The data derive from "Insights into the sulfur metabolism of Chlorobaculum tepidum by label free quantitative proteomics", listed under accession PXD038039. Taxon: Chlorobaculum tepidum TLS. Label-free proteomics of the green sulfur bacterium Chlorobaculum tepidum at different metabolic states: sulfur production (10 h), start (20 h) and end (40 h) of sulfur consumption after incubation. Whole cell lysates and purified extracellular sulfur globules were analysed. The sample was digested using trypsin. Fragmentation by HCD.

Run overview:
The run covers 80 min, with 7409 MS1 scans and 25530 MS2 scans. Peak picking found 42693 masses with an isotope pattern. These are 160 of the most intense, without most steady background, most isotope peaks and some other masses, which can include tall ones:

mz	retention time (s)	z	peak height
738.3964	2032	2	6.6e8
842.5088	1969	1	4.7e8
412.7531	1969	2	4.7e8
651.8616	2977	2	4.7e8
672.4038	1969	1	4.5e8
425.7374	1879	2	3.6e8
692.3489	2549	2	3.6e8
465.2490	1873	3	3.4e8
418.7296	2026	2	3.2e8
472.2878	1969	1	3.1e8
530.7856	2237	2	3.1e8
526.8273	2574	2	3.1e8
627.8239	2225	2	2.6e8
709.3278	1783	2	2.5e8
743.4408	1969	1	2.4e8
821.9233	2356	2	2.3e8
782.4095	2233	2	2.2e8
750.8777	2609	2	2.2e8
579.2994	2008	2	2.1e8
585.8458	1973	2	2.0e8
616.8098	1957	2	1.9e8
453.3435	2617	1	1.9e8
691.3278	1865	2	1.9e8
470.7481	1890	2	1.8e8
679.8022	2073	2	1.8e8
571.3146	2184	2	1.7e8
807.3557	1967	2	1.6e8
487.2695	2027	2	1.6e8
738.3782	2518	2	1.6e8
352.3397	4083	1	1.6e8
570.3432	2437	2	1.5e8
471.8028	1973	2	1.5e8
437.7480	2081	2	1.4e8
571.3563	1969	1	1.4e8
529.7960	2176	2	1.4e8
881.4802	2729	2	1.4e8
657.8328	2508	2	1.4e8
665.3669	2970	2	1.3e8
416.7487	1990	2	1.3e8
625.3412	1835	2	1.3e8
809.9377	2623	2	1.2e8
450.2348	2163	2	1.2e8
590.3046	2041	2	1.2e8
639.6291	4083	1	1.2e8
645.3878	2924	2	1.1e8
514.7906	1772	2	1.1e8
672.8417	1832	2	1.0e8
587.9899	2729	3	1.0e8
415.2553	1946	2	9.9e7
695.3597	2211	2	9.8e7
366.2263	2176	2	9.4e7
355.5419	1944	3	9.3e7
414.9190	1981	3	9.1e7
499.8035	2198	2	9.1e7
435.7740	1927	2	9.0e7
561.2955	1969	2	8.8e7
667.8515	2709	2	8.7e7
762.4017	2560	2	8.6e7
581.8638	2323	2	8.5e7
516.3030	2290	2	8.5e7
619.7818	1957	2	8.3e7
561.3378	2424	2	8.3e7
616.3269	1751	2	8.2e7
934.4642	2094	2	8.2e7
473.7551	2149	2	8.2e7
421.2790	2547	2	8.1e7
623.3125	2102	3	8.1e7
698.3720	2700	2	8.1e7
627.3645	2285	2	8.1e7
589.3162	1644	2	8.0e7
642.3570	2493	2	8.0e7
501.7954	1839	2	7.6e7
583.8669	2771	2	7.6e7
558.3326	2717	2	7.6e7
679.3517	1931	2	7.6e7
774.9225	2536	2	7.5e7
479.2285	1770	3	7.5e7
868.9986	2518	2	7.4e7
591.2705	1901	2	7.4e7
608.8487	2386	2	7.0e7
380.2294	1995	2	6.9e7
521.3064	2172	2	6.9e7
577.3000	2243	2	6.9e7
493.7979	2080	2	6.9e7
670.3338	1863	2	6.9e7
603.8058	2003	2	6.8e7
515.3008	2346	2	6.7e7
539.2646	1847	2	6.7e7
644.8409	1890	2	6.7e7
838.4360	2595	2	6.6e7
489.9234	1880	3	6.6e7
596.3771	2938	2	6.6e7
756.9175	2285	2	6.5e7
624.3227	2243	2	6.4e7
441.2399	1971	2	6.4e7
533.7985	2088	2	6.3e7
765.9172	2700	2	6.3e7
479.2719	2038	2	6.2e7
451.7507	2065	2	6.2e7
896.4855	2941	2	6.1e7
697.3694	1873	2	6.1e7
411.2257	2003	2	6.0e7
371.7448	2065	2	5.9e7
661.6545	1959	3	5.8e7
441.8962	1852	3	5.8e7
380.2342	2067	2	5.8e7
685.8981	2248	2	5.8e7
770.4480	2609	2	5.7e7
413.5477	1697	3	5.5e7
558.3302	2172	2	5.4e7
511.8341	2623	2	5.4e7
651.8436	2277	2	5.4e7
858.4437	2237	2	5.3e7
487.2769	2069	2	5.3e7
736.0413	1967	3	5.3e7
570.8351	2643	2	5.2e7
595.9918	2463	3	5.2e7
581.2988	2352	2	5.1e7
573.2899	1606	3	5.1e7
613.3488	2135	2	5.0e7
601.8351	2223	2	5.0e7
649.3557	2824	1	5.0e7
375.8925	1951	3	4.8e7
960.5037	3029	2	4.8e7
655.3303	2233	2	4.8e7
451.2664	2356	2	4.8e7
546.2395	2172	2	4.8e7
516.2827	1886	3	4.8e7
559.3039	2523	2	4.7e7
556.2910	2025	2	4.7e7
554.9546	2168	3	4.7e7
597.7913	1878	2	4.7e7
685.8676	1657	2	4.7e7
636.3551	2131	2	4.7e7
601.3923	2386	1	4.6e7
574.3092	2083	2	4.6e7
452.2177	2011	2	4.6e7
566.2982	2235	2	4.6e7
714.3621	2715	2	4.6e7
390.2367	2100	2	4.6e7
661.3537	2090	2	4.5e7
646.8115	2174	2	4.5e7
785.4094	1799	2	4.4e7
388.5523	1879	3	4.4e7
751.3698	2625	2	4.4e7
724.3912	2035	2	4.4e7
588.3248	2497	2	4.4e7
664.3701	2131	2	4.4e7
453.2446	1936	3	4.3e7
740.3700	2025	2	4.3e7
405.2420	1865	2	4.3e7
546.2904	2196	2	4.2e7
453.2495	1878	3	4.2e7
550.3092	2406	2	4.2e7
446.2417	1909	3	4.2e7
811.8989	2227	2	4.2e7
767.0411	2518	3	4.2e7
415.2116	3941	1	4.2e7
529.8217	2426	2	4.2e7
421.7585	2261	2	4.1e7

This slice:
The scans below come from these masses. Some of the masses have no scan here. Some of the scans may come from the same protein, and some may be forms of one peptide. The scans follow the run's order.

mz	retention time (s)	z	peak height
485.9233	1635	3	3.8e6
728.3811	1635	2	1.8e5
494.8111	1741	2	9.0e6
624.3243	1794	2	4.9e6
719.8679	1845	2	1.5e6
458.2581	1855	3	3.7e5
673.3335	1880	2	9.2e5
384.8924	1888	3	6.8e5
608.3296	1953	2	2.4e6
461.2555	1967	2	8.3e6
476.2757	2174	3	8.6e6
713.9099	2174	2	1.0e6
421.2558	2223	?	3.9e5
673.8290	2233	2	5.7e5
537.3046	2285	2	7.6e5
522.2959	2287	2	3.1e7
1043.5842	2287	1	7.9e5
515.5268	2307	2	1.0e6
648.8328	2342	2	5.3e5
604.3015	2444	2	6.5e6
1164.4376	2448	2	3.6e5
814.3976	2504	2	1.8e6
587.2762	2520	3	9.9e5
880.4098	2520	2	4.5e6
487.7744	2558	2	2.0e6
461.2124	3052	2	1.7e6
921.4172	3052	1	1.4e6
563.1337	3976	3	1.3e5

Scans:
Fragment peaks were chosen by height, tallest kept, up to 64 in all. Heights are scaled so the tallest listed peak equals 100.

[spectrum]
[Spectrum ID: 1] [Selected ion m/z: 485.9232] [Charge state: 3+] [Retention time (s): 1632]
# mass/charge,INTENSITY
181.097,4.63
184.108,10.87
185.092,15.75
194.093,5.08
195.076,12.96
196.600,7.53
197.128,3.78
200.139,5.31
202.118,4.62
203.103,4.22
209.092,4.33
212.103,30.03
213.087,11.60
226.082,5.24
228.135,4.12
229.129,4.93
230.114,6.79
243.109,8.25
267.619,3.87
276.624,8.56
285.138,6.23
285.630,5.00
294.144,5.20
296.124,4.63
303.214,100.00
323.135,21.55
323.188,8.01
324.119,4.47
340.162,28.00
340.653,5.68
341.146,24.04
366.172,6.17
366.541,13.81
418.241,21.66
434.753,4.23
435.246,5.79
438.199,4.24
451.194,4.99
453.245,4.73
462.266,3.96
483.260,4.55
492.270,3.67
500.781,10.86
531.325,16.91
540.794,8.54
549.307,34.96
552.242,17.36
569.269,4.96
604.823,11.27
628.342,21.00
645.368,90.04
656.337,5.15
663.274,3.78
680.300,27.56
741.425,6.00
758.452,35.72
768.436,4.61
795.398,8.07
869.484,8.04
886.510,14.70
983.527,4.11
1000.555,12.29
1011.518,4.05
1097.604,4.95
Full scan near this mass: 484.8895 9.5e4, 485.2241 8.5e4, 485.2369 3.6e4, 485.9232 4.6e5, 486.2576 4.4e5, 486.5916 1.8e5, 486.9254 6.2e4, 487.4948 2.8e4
Suggested sequence: QTEPNQINIDKR
Confidence: 99%
Interpreted peaks: 303.214 y2, 418.241 y3, 531.325 y4, 645.368 y5, 323.188 y5++, 758.452 y6, 886.510 y7, 1000.555 y8, 500.781 y8++, 1097.604 y9, 549.307 y9++, 366.541 y9+++, 230.114 b2, 628.342 y5-NH3, 741.425 y6-NH3, 869.484 y7-NH3, 434.753 y7-H2O++, 435.246 y7-NH3++, 983.527 y8-NH3, 492.270 y8-NH3++, 540.794 y9-NH3++, 604.823 y10-H2O++, 212.103 b2-H2O, 213.087 b2-NH3, 341.146 b3-H2O, 438.199 b4-H2O, 552.242 b5-H2O, 680.300 b6-H2O, 202.118 a2, 200.139 internal-IN-CO, 228.135 internal-IN, 243.109 internal-NQ, 340.162 internal-PNQ, 453.245 internal-PNQI

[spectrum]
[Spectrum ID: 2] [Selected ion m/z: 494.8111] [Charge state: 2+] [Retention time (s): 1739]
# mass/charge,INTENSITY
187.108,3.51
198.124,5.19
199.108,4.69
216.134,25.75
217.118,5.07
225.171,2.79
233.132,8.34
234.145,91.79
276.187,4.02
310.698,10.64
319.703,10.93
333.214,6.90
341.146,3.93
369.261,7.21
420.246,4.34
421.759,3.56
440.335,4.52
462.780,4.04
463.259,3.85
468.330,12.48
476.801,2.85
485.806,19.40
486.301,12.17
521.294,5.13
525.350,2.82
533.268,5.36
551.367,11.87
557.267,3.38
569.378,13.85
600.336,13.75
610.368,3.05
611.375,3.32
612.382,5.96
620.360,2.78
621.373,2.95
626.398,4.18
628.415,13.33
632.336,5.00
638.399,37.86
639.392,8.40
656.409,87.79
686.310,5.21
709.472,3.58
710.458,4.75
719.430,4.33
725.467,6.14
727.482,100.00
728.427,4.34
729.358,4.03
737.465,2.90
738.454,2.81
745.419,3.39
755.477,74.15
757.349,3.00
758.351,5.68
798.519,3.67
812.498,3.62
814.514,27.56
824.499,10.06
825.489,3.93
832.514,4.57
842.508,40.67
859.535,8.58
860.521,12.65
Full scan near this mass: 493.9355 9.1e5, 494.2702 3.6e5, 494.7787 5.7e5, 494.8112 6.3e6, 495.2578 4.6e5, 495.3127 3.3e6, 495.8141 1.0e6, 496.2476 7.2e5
Suggested sequence: RIVVTSVSK
Confidence: 99%
Interpreted peaks: 234.145 y2, 333.214 y3, 420.246 y4, 521.294 y5, 620.360 y6, 719.430 y7, 832.514 y8, 369.261 b3, 468.330 b4, 569.378 b5, 656.409 b6, 755.477 b7, 842.508 b8, 421.759 b8++, 216.134 y2-H2O, 217.118 y2-NH3, 551.367 b5-H2O, 276.187 b5-H2O++, 638.399 b6-H2O, 319.703 b6-H2O++, 737.465 b7-H2O, 738.454 b7-NH3, 824.499 b8-H2O, 825.489 b8-NH3, 440.335 a4, 628.415 a6, 727.482 a7, 814.514 a8, 485.806 p-H2O++, 486.301 p-NH3++, 187.108 internal-SV

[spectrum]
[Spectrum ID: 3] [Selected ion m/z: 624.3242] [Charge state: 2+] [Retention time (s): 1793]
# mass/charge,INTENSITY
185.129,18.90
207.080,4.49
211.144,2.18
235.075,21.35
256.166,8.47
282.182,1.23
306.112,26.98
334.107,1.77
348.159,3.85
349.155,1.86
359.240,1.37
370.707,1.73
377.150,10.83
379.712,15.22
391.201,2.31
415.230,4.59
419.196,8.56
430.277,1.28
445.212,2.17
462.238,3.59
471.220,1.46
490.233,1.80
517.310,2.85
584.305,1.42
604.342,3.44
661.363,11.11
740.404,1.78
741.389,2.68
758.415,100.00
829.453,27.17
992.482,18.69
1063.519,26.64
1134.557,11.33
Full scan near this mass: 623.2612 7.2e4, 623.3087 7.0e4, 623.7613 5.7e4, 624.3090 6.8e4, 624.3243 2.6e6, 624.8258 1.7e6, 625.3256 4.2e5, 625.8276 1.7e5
Suggested sequence: IAAM(+31.99)APGSSAAIR
Confidence: 90%
Interpreted peaks: 359.240 y3, 430.277 y4, 517.310 y5, 604.342 y6, 661.363 y7, 758.415 y8, 379.712 y8++, 829.453 y9, 415.230 y9++, 992.482 y10, 1063.519 y11, 1134.557 y12, 185.129 b2, 256.166 b3, 419.196 b4, 490.233 b5, 740.404 y8-H2O, 741.389 y8-NH3, 370.707 y8-H2O++, 391.201 a4, 462.238 a5, 207.080 internal-AM(+31.99)-CO, 235.075 internal-AM(+31.99), 306.112 internal-AAM(+31.99), 377.150 internal-AAM(+31.99)A, 471.220 internal-PGSSAA

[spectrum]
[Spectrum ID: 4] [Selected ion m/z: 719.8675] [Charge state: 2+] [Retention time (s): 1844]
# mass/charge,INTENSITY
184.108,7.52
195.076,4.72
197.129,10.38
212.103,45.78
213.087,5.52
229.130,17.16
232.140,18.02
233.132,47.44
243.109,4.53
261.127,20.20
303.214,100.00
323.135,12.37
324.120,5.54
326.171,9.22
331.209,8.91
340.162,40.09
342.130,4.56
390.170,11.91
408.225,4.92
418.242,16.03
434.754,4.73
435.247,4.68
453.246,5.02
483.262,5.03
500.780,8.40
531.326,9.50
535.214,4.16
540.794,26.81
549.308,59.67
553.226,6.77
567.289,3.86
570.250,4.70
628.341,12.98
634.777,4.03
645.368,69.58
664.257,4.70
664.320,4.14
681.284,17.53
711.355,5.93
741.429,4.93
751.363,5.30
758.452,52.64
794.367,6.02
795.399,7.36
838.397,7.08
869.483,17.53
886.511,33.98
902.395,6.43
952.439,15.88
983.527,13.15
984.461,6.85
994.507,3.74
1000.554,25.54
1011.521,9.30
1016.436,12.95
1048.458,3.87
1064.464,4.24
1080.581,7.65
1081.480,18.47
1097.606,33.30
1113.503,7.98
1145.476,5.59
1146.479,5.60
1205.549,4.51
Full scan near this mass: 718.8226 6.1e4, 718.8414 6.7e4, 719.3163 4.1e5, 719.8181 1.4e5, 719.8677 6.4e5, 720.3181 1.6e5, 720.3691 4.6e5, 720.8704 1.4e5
Against scan 1, the neutral mass is about 17.03 Da lighter. Shared peaks include that scan's y4, y5, y6, y7, y8, y8++, y9 and y9++. Shifted by that mass: that scan's b2 to 213.087.
Suggested sequence: (-17.03)-QTEPNQINIDKR
Confidence: 99%
Interpreted peaks: 303.214 y2, 418.242 y3, 531.326 y4, 645.368 y5, 758.452 y6, 886.511 y7, 1000.554 y8, 500.780 y8++, 1097.606 y9, 549.308 y9++, 213.087 b2, 342.130 b3, 553.226 b5, 681.284 b6, 794.367 b7, 628.341 y5-NH3, 741.429 y6-NH3, 869.483 y7-NH3, 434.754 y7-H2O++, 435.247 y7-NH3++, 983.527 y8-NH3, 1080.581 y9-NH3, 540.794 y9-NH3++, 195.076 b2-H2O, 324.120 b3-H2O, 535.214 b5-H2O, 664.257 b6-NH3, 711.355 p-NH3++, 184.108 internal-PN-CO, 212.103 internal-PN, 243.109 internal-NQ, 340.162 internal-PNQ, 453.246 internal-PNQI, 567.289 internal-PNQIN

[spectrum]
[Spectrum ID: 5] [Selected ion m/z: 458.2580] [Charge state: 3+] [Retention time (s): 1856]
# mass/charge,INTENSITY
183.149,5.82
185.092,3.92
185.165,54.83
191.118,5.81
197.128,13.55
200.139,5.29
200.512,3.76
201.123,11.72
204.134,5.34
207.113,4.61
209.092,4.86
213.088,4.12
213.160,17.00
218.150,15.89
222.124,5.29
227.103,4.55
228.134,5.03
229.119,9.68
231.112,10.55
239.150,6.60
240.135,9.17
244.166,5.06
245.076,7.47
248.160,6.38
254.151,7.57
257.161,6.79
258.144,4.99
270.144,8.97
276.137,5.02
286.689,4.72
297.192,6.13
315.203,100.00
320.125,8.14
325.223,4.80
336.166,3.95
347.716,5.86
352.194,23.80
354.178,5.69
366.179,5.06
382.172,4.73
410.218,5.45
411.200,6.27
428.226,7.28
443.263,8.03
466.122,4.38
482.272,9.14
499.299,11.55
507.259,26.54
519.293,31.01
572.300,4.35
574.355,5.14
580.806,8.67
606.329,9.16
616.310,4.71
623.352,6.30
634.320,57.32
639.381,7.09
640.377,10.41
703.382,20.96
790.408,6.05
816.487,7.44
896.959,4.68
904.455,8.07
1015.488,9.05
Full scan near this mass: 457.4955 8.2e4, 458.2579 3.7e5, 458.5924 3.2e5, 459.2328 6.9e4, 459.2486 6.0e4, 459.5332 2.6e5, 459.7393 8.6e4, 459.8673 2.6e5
Suggested sequence: VLKQNGVDGFPAK
Confidence: 99%
Interpreted peaks: 218.150 y2, 315.203 y3, 519.293 y5, 634.320 y6, 790.408 y8, 904.455 y9, 580.806 y11++, 213.160 b2, 640.377 b6, 200.139 y2-H2O, 201.123 y2-NH3, 297.192 y3-H2O, 616.310 y6-H2O, 1015.488 y10-NH3, 623.352 b6-NH3, 185.165 a2, 257.161 internal-KQ, 320.125 internal-DGF, 428.226 internal-KQNG

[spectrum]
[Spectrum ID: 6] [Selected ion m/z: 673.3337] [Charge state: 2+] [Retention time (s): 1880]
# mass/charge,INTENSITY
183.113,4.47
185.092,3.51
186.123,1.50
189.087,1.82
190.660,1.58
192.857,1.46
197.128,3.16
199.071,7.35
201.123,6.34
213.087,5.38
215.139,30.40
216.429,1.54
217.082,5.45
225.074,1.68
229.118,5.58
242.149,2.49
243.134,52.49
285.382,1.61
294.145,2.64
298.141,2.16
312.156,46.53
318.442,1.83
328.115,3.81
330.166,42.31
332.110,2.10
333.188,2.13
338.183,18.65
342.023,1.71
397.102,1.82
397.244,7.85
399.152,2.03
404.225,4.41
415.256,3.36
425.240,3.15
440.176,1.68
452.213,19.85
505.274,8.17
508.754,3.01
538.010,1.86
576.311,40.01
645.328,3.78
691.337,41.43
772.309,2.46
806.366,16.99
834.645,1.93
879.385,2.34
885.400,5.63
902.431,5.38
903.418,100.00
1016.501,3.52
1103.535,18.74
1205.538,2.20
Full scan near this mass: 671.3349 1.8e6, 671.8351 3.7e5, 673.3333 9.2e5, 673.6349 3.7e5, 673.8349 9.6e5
Suggested sequence: LESLPDN(+0.98)ATASAR
Confidence: 99%
Interpreted peaks: 333.188 y3, 404.225 y4, 505.274 y5, 576.311 y6, 691.337 y7, 806.366 y8, 903.418 y9, 452.213 y9++, 1016.501 y10, 508.754 y10++, 1103.535 y11, 243.134 b2, 330.166 b3, 885.400 y9-H2O, 312.156 b3-H2O, 425.240 b4-H2O, 215.139 a2, 183.113 internal-SL-H2O, 185.092 internal-PD-CO, 189.087 internal-ES-CO, 199.071 internal-ES-H2O, 201.123 internal-SL, 213.087 internal-PD, 217.082 internal-ES, 328.115 internal-PDN(+0.98), 399.152 internal-PDN(+0.98)A

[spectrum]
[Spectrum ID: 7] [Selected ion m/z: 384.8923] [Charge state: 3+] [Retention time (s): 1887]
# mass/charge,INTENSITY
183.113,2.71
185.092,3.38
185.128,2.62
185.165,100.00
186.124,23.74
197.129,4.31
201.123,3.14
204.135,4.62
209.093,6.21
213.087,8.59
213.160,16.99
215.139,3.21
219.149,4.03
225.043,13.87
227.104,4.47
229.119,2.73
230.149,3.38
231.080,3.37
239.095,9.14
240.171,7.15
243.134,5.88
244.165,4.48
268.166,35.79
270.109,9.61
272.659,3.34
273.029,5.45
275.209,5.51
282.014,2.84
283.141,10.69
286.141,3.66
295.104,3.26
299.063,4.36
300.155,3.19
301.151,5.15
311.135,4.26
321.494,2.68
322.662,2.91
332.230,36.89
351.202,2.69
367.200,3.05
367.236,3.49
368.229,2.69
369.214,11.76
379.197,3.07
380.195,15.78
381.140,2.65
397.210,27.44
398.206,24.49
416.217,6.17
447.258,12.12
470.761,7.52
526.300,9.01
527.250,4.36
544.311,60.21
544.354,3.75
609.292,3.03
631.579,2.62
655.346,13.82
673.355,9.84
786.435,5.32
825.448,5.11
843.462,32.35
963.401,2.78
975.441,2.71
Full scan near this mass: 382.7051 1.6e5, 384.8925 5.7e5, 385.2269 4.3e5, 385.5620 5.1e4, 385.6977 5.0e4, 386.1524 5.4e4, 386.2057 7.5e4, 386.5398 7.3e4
Suggested sequence: VIPGLEPDGKK
Confidence: 99%
Interpreted peaks: 275.209 y2, 332.230 y3, 447.258 y4, 544.311 y5, 272.659 y5++, 673.355 y6, 786.435 y7, 843.462 y8, 470.761 y9++, 213.160 b2, 367.236 b4, 526.300 y5-H2O, 655.346 y6-H2O, 825.448 y8-H2O, 185.165 a2, 185.092 internal-PD-CO, 186.124 internal-GK, 209.093 internal-EP-H2O, 213.087 internal-PD, 215.139 internal-LE-CO, 227.104 internal-EP, 243.134 internal-LE, 268.166 internal-IPG, 270.109 internal-PDG, 300.155 internal-GLE, 301.151 internal-DGK, 397.210 internal-PGLE, 398.206 internal-PDGK, 609.292 internal-PGLEPD

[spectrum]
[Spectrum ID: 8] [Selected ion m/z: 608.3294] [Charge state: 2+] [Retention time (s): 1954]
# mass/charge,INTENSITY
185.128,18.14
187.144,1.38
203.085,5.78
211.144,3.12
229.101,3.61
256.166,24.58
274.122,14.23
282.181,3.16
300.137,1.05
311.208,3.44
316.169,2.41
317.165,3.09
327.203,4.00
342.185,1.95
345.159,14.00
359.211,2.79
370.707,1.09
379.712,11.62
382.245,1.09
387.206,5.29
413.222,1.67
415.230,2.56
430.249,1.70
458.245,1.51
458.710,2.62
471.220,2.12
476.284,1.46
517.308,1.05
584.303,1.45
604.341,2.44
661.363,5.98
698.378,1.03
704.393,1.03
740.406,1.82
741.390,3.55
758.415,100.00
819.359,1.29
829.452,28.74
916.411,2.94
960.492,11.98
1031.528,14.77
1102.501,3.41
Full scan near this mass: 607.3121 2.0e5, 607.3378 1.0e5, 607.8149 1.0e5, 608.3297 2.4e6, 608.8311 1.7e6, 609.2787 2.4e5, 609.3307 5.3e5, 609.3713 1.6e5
Against scan 3, the neutral mass is about 31.99 Da lighter. The peaks in common include scan 3's b3, y5, y6, y7, y8, y8++, y9 and y9++. Moved by the same mass: that scan's b4 to 387.206, b5 to 458.245, y10 to 960.492, y11 to 1031.528.
Suggested sequence: IAAMAPGSSAAIR
Confidence: 99%
Interpreted peaks: 517.308 y5, 604.341 y6, 661.363 y7, 758.415 y8, 379.712 y8++, 829.452 y9, 415.230 y9++, 960.492 y10, 1031.528 y11, 185.128 b2, 256.166 b3, 387.206 b4, 458.245 b5, 740.406 y8-H2O, 741.390 y8-NH3, 370.707 y8-H2O++, 359.211 a4, 430.249 a5, 203.085 internal-AM, 274.122 internal-AAM, 300.137 internal-MAP, 345.159 internal-AAMA, 471.220 internal-PGSSAA

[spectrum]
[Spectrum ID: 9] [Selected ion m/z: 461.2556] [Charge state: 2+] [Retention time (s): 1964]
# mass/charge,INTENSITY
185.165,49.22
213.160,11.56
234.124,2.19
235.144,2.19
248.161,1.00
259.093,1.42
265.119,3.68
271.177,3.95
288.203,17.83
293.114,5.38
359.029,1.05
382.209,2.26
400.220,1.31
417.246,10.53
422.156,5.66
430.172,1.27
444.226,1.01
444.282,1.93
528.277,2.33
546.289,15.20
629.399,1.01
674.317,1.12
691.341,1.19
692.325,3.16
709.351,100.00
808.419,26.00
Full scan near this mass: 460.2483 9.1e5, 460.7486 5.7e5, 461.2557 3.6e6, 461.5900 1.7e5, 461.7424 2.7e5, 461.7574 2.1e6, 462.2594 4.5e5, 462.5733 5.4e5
Suggested sequence: LVFDAATGK
Confidence: 90%
Interpreted peaks: 709.351 y7, 808.419 y8, 213.160 b2, 546.289 b5, 691.341 y7-H2O, 692.325 y7-NH3, 528.277 b5-H2O, 185.165 a2

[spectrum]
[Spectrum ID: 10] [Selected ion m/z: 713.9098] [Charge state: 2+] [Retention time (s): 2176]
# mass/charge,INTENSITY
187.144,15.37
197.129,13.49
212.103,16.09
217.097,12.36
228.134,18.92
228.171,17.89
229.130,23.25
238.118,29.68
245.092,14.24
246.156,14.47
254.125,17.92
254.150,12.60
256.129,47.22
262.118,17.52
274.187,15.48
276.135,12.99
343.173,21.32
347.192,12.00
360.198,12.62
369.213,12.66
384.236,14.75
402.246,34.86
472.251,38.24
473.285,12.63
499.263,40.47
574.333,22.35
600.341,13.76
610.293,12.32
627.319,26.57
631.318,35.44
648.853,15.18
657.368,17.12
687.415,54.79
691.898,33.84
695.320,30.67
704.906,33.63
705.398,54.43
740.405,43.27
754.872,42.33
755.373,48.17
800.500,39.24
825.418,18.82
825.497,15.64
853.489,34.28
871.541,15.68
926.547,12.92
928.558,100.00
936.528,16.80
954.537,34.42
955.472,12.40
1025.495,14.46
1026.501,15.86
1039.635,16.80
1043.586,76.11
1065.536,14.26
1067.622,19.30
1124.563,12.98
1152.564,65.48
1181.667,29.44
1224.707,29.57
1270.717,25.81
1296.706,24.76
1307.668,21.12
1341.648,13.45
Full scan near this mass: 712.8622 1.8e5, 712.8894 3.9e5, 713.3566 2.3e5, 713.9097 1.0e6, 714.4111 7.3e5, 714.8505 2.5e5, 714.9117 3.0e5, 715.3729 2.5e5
Suggested sequence: INRDGAILTLNAR
Confidence: 99%
Interpreted peaks: 246.156 y2, 360.198 y3, 473.285 y4, 574.333 y5, 687.415 y6, 800.500 y7, 871.541 y8, 928.558 y9, 1043.586 y10, 600.341 y11++, 657.368 y12++, 228.134 b2, 384.236 b3, 499.263 b4, 627.319 b6, 740.405 b7, 853.489 b8, 954.537 b9, 1067.622 b10, 1181.667 b11, 229.130 y2-NH3, 343.173 y3-NH3, 1296.706 y12-NH3, 648.853 y12-NH3++, 610.293 b6-NH3, 936.528 b9-H2O, 825.497 a8, 926.547 a9, 704.906 p-H2O++, 705.398 p-NH3++

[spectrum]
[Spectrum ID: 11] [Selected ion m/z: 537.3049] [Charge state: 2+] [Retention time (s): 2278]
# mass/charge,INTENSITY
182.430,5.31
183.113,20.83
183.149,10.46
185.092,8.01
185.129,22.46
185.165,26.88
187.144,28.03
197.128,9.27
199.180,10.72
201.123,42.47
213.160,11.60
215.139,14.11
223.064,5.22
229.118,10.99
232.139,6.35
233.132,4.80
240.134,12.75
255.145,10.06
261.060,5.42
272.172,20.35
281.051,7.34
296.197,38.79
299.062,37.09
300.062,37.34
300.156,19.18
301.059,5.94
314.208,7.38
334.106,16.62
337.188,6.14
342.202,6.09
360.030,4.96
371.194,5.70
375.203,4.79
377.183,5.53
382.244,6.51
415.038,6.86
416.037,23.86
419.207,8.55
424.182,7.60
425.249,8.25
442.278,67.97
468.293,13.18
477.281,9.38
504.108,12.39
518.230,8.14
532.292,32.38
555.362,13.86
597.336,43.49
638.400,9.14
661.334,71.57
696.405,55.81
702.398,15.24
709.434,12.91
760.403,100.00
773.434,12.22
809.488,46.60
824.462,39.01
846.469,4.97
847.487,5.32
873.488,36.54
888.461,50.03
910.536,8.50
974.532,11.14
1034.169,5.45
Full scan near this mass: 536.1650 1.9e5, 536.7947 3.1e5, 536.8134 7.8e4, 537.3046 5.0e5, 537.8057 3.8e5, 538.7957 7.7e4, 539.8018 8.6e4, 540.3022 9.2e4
Suggested sequence: VTIVELM(+15.99)PR
Confidence: 99%
Interpreted peaks: 272.172 y2, 419.207 y3, 532.292 y4, 661.334 y5, 760.403 y6, 873.488 y7, 974.532 y8, 201.123 b2, 314.208 b3, 255.145 y2-NH3, 468.293 y4-CH4SO, 597.336 y5-CH4SO, 696.405 y6-CH4SO, 809.488 y7-CH4SO, 910.536 y8-CH4SO, 183.113 b2-H2O, 296.197 b3-H2O, 342.202 internal-IVE
Likely co-fragmented peptide: AIDAM(+15.99)IPIGR/2 at m/z 536.79, with 185.129 b2, 232.139 y2, 300.156 b3, 371.194 b4, 442.278 y4, 518.230 b5, 555.362 y5, 702.398 y6, 773.434 y7, 888.461 y8

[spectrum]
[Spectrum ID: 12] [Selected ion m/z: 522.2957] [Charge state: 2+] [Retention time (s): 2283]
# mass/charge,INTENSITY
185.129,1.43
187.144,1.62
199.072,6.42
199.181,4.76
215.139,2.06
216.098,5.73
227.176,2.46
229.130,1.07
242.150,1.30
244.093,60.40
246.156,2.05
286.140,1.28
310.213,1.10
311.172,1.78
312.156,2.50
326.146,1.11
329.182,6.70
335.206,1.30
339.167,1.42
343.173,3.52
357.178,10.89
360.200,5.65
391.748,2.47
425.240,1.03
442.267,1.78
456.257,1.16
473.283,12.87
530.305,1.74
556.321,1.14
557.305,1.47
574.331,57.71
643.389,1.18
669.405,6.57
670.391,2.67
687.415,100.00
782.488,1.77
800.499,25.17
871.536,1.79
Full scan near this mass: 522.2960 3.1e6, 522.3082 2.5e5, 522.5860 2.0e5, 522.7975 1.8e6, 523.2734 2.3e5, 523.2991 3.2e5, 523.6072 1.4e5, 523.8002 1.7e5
Against scan 10, this peptide measures about 383.23 Da lighter. The peaks in common include that scan's y2, y3, y4, y5, y6, y7 and y8. Moved by the same mass: that scan's b6 to 244.093 (b3 here), b7 to 357.178 (b4 here).
Suggested sequence: DGAILTLNAR
Confidence: 99%
Interpreted peaks: 246.156 y2, 360.200 y3, 473.283 y4, 574.331 y5, 687.415 y6, 800.499 y7, 871.536 y8, 244.093 b3, 357.178 b4, 229.130 y2-NH3, 343.173 y3-NH3, 456.257 y4-NH3, 556.321 y5-H2O, 557.305 y5-NH3, 669.405 y6-H2O, 670.391 y6-NH3, 335.206 y6-H2O++, 782.488 y7-H2O, 391.748 y7-H2O++, 339.167 b4-H2O, 216.098 a3, 329.182 a4, 185.129 internal-AI, 187.144 internal-LT-CO, 199.181 internal-IL-CO, 215.139 internal-LT, 227.176 internal-IL, 242.150 internal-GAI, 442.267 internal-LTLN

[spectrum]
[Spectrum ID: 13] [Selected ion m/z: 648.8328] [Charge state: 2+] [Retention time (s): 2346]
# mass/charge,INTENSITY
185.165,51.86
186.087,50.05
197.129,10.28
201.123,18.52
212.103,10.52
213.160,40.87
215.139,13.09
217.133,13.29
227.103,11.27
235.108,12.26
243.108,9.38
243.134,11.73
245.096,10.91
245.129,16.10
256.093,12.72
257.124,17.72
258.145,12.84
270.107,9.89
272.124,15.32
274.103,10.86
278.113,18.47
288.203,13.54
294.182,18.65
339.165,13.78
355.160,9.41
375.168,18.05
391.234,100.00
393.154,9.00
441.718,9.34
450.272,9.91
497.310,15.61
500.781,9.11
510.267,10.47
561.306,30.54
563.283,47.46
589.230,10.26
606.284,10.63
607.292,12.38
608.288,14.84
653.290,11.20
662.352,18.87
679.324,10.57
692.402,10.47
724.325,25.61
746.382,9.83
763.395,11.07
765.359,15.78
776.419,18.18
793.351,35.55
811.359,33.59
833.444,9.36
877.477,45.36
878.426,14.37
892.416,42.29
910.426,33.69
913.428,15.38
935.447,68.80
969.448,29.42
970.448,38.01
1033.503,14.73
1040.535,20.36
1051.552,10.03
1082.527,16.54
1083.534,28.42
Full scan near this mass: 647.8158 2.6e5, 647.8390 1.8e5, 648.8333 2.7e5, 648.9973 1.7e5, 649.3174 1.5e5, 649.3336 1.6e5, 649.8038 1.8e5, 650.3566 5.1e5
Suggested sequence: ANAYGQLEGFVK
Confidence: 90%
Interpreted peaks: 450.272 y4, 692.402 y6, 877.477 y8, 1040.535 y9, 186.087 b2, 257.124 b3, 561.306 y5-H2O

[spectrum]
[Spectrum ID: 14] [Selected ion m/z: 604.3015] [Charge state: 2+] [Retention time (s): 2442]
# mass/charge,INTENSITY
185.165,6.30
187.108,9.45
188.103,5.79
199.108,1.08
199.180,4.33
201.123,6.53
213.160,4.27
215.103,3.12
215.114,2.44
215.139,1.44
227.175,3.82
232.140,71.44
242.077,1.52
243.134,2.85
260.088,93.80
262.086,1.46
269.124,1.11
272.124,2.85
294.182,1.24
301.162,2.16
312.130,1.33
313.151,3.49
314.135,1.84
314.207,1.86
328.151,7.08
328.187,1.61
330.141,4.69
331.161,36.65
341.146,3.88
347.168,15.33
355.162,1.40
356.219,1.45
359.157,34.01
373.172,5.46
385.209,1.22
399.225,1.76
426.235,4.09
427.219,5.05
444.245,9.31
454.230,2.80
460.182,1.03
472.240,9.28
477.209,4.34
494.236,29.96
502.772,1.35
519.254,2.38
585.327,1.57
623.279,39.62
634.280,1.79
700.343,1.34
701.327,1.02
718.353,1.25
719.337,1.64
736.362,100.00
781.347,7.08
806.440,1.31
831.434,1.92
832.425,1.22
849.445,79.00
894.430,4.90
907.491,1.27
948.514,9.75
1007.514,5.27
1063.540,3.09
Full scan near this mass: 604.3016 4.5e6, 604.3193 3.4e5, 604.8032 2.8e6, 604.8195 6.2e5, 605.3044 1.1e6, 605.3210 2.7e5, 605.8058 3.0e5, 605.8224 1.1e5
Suggested sequence: SGDVILEFN(+0.98)GR
Confidence: 99%
Interpreted peaks: 232.140 y2, 347.168 y3, 494.236 y4, 623.279 y5, 736.362 y6, 849.445 y7, 948.514 y8, 1063.540 y9, 260.088 b3, 359.157 b4, 472.240 b5, 585.327 b6, 215.114 y2-NH3, 330.141 y3-NH3, 477.209 y4-NH3, 718.353 y6-H2O, 719.337 y6-NH3, 831.434 y7-H2O, 832.425 y7-NH3, 242.077 b3-H2O, 341.146 b4-H2O, 454.230 b5-H2O, 331.161 a4, 444.245 a5, 185.165 internal-VI-CO, 187.108 internal-DV-CO, 199.180 internal-IL-CO, 213.160 internal-VI, 215.103 internal-DV, 215.139 internal-LE-CO, 227.175 internal-IL, 243.134 internal-LE, 272.124 internal-GDV, 328.187 internal-DVI, 356.219 internal-ILE, 385.209 internal-GDVI

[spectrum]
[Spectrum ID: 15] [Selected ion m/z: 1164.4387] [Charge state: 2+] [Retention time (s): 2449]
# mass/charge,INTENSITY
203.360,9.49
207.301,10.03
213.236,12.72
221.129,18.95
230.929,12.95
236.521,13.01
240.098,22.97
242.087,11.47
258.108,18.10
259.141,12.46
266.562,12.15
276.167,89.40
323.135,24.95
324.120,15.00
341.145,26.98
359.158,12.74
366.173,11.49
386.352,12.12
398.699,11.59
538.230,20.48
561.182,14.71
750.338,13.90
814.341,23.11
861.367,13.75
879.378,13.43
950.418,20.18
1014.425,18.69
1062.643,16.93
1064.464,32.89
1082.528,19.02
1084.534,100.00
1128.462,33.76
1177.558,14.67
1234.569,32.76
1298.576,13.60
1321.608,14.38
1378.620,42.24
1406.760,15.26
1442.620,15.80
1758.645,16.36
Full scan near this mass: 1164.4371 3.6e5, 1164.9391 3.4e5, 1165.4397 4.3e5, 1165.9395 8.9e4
Suggested sequence: no peptide assigned

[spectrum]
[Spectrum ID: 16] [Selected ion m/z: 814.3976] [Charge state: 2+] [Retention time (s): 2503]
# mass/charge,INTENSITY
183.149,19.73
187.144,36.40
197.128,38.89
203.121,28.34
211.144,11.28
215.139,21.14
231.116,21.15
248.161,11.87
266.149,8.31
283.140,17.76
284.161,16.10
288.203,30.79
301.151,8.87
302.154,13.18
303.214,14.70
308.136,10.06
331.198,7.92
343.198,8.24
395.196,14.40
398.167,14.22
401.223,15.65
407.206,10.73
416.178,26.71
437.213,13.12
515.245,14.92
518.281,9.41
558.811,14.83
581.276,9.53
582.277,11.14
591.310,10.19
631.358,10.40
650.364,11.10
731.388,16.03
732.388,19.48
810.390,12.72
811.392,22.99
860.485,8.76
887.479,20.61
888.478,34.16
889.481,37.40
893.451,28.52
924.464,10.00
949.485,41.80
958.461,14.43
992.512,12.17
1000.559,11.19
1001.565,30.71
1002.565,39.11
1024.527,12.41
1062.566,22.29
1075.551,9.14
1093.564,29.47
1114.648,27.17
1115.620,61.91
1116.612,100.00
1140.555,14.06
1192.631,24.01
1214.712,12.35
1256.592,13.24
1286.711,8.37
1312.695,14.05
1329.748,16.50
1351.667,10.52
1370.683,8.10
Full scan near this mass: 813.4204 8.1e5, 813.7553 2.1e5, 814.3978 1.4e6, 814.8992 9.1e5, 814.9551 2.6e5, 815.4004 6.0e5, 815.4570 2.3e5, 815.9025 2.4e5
Suggested sequence: LTSSTDTLDLWM(+15.99)TK
Confidence: 90%
Interpreted peaks: 248.161 y2, 395.196 y3, 581.276 y4, 215.139 b2, 331.198 y3-CH4SO, 197.128 b2-H2O, 284.161 b3-H2O, 187.144 a2

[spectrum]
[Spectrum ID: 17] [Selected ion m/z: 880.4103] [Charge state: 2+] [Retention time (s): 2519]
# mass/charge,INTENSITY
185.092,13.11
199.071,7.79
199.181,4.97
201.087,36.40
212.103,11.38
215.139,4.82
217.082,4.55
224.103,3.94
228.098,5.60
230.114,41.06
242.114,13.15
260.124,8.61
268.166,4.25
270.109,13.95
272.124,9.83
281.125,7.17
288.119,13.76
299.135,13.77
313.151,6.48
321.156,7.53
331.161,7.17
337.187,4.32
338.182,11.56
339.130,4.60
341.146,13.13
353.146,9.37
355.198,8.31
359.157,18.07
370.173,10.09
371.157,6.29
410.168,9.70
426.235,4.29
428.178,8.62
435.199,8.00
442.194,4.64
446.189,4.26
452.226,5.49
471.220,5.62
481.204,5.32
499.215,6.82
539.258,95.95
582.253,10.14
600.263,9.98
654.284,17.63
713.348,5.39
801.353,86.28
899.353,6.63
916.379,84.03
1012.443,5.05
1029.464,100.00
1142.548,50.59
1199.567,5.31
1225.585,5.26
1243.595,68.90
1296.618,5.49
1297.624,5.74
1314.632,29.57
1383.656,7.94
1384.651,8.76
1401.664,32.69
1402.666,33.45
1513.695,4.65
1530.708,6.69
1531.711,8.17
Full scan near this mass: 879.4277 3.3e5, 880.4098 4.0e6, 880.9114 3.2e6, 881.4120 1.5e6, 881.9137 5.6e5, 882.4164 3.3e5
Suggested sequence: SAAESATLLDFDSNYR
Confidence: 99%
Interpreted peaks: 338.182 y2, 452.226 y3, 539.258 y4, 654.284 y5, 801.353 y6, 916.379 y7, 1029.464 y8, 1142.548 y9, 1243.595 y10, 1314.632 y11, 1401.664 y12, 1530.708 y13, 230.114 b3, 359.157 b4, 446.189 b5, 321.156 y2-NH3, 435.199 y3-NH3, 899.353 y7-NH3, 1012.443 y8-NH3, 1225.585 y10-H2O, 1296.618 y11-H2O, 1383.656 y12-H2O, 212.103 b3-H2O, 341.146 b4-H2O, 428.178 b5-H2O, 499.215 b6-H2O, 600.263 b7-H2O, 713.348 b8-H2O, 331.161 a4, 199.071 internal-ES-H2O, 201.087 internal-AE, 215.139 internal-TL, 217.082 internal-ES, 242.114 internal-SAT-H2O, 260.124 internal-SAT, 270.109 internal-AES-H2O, 272.124 internal-AAE, 288.119 internal-AES, 1297.624 y11-H2O isotope, 1384.651 y12-H2O isotope, 1402.666 y12 isotope, 1531.711 y13 isotope

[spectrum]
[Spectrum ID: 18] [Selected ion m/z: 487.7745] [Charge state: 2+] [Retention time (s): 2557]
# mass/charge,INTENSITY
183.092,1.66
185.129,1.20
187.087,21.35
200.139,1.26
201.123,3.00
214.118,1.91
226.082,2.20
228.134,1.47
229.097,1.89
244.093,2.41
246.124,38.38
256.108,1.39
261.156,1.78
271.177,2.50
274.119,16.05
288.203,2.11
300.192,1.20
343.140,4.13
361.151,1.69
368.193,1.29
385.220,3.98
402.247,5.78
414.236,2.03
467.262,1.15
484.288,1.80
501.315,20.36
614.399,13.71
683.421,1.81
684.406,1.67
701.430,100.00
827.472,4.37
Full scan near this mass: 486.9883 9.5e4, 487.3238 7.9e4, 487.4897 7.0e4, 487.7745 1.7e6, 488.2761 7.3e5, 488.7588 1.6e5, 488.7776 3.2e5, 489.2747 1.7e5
Suggested sequence: SWSIVNLR
Confidence: 99%
Interpreted peaks: 288.203 y2, 402.247 y3, 501.315 y4, 614.399 y5, 701.430 y6, 274.119 b2, 361.151 b3, 271.177 y2-NH3, 385.220 y3-NH3, 484.288 y4-NH3, 683.421 y6-H2O, 684.406 y6-NH3, 256.108 b2-H2O, 343.140 b3-H2O, 246.124 a2, 200.139 internal-NL-CO, 201.123 internal-SI, 214.118 internal-VN, 228.134 internal-NL, 300.192 internal-SIV, 414.236 internal-SIVN

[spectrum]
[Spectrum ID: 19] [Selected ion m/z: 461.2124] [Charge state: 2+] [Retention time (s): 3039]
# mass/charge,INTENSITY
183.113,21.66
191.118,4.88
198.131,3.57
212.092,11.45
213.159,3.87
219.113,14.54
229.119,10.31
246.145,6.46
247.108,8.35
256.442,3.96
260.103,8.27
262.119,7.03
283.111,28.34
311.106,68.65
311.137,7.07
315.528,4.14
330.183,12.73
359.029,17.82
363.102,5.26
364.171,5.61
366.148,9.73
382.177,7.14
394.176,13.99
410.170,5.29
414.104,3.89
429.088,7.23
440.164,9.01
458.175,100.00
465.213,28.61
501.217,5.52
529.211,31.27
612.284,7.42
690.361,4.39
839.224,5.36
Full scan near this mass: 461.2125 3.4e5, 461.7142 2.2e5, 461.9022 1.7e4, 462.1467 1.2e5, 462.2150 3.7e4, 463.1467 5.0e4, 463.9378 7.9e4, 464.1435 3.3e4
Suggested sequence: M(+15.99)YFAFNL
Confidence: 95%
Interpreted peaks: 246.145 y2, 311.106 b2, 458.175 b3, 529.211 b4, 229.119 y2-NH3, 247.108 b2-CH4SO, 394.176 b3-CH4SO, 440.164 b3-H2O, 465.213 b4-CH4SO, 612.284 b5-CH4SO, 283.111 a2, 501.217 a4, 191.118 internal-FA-CO, 219.113 internal-FA, 262.119 internal-FN, 311.137 internal-YF, 382.177 internal-YFA

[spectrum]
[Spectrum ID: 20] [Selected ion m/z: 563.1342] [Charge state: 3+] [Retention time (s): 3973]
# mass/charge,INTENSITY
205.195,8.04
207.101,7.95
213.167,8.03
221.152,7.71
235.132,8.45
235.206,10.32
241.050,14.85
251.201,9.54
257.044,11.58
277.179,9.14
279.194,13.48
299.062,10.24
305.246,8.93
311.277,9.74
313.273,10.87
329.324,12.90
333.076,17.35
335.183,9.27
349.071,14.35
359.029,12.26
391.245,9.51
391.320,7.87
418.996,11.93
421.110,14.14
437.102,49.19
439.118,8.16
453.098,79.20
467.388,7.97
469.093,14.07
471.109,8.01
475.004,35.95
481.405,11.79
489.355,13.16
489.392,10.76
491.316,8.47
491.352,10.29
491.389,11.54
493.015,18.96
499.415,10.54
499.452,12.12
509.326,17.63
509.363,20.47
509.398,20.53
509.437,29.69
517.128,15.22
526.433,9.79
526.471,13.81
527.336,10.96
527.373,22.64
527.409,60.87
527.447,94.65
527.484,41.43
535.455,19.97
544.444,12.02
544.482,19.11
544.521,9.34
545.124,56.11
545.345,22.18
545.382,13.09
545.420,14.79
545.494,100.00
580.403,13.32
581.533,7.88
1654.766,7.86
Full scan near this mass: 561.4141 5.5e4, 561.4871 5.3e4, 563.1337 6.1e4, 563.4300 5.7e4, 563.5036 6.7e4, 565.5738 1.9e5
Suggested sequence: none found

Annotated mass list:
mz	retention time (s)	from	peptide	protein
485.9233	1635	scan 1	QTEPNQINIDKR	DUF4412 domain-containing protein (Q8KCD3)
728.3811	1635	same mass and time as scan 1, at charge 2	QTEPNQINIDKR	DUF4412 domain-containing protein (Q8KCD3)
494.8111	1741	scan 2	RIVVTSVSK	Serine protease (Q8KCH4)
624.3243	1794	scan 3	IAAM(+31.99)APGSSAAIR	Serine protease (Q8KCH4)
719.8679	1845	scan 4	(-17.03)-QTEPNQINIDKR	DUF4412 domain-containing protein (Q8KCD3)
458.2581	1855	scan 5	VLKQNGVDGFPAK	DUF4412 domain-containing protein (Q8KCD3)
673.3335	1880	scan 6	LESLPDN(+0.98)ATASAR	Serine protease (Q8KCH4)
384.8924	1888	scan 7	VIPGLEPDGKK	lpd
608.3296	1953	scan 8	IAAMAPGSSAAIR	Serine protease (Q8KCH4)
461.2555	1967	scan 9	LVFDAATGK	lpd
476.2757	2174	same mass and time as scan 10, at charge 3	INRDGAILTLNAR	Serine protease (Q8KCH4)
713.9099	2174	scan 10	INRDGAILTLNAR	Serine protease (Q8KCH4)
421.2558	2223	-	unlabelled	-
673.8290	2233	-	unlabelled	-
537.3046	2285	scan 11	VTIVELM(+15.99)PR	lpd
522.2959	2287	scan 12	DGAILTLNAR	Serine protease (Q8KCH4)
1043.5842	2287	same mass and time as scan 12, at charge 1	DGAILTLNAR	Serine protease (Q8KCH4)
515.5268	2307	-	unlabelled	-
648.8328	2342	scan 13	ANAYGQLEGFVK	lpd
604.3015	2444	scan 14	SGDVILEFN(+0.98)GR	Serine protease (Q8KCH4)
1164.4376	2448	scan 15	unlabelled	-
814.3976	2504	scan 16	LTSSTDTLDLWM(+15.99)TK	DUF4412 domain-containing protein (Q8KCD3)
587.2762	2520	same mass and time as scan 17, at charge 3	SAAESATLLDFDSNYR	DUF4412 domain-containing protein (Q8KCD3)
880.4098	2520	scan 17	SAAESATLLDFDSNYR	DUF4412 domain-containing protein (Q8KCD3)
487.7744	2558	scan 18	SWSIVNLR	DUF4412 domain-containing protein (Q8KCD3)
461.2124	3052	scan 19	M(+15.99)YFAFNL	Serine protease (Q8KCH4)
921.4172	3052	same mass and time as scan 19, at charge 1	M(+15.99)YFAFNL	Serine protease (Q8KCH4)
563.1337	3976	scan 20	unlabelled	-

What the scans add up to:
- Scans 1, 4, 5, 16, 17 and 18: 5 peptides of DUF4412 domain-containing protein (CT1489, Q8KCD3). These scans cover residues 100-123, 142-155, 181-193 and 228-239 of its 256 residues.
- Scans 2, 3, 6, 8, 10, 12, 14 and 19: 7 peptides of Serine protease (CT1447, Q8KCH4). These scans cover residues 346-356, 368-406, 438-446 and 499-505 of its 505 residues.
- Scans 7, 9, 11 and 13: 4 peptides of Dihydrolipoyl dehydrogenase (lpd, Q8KCW2). These scans cover residues 155-165, 205-213 and 392-412 of its 469 residues.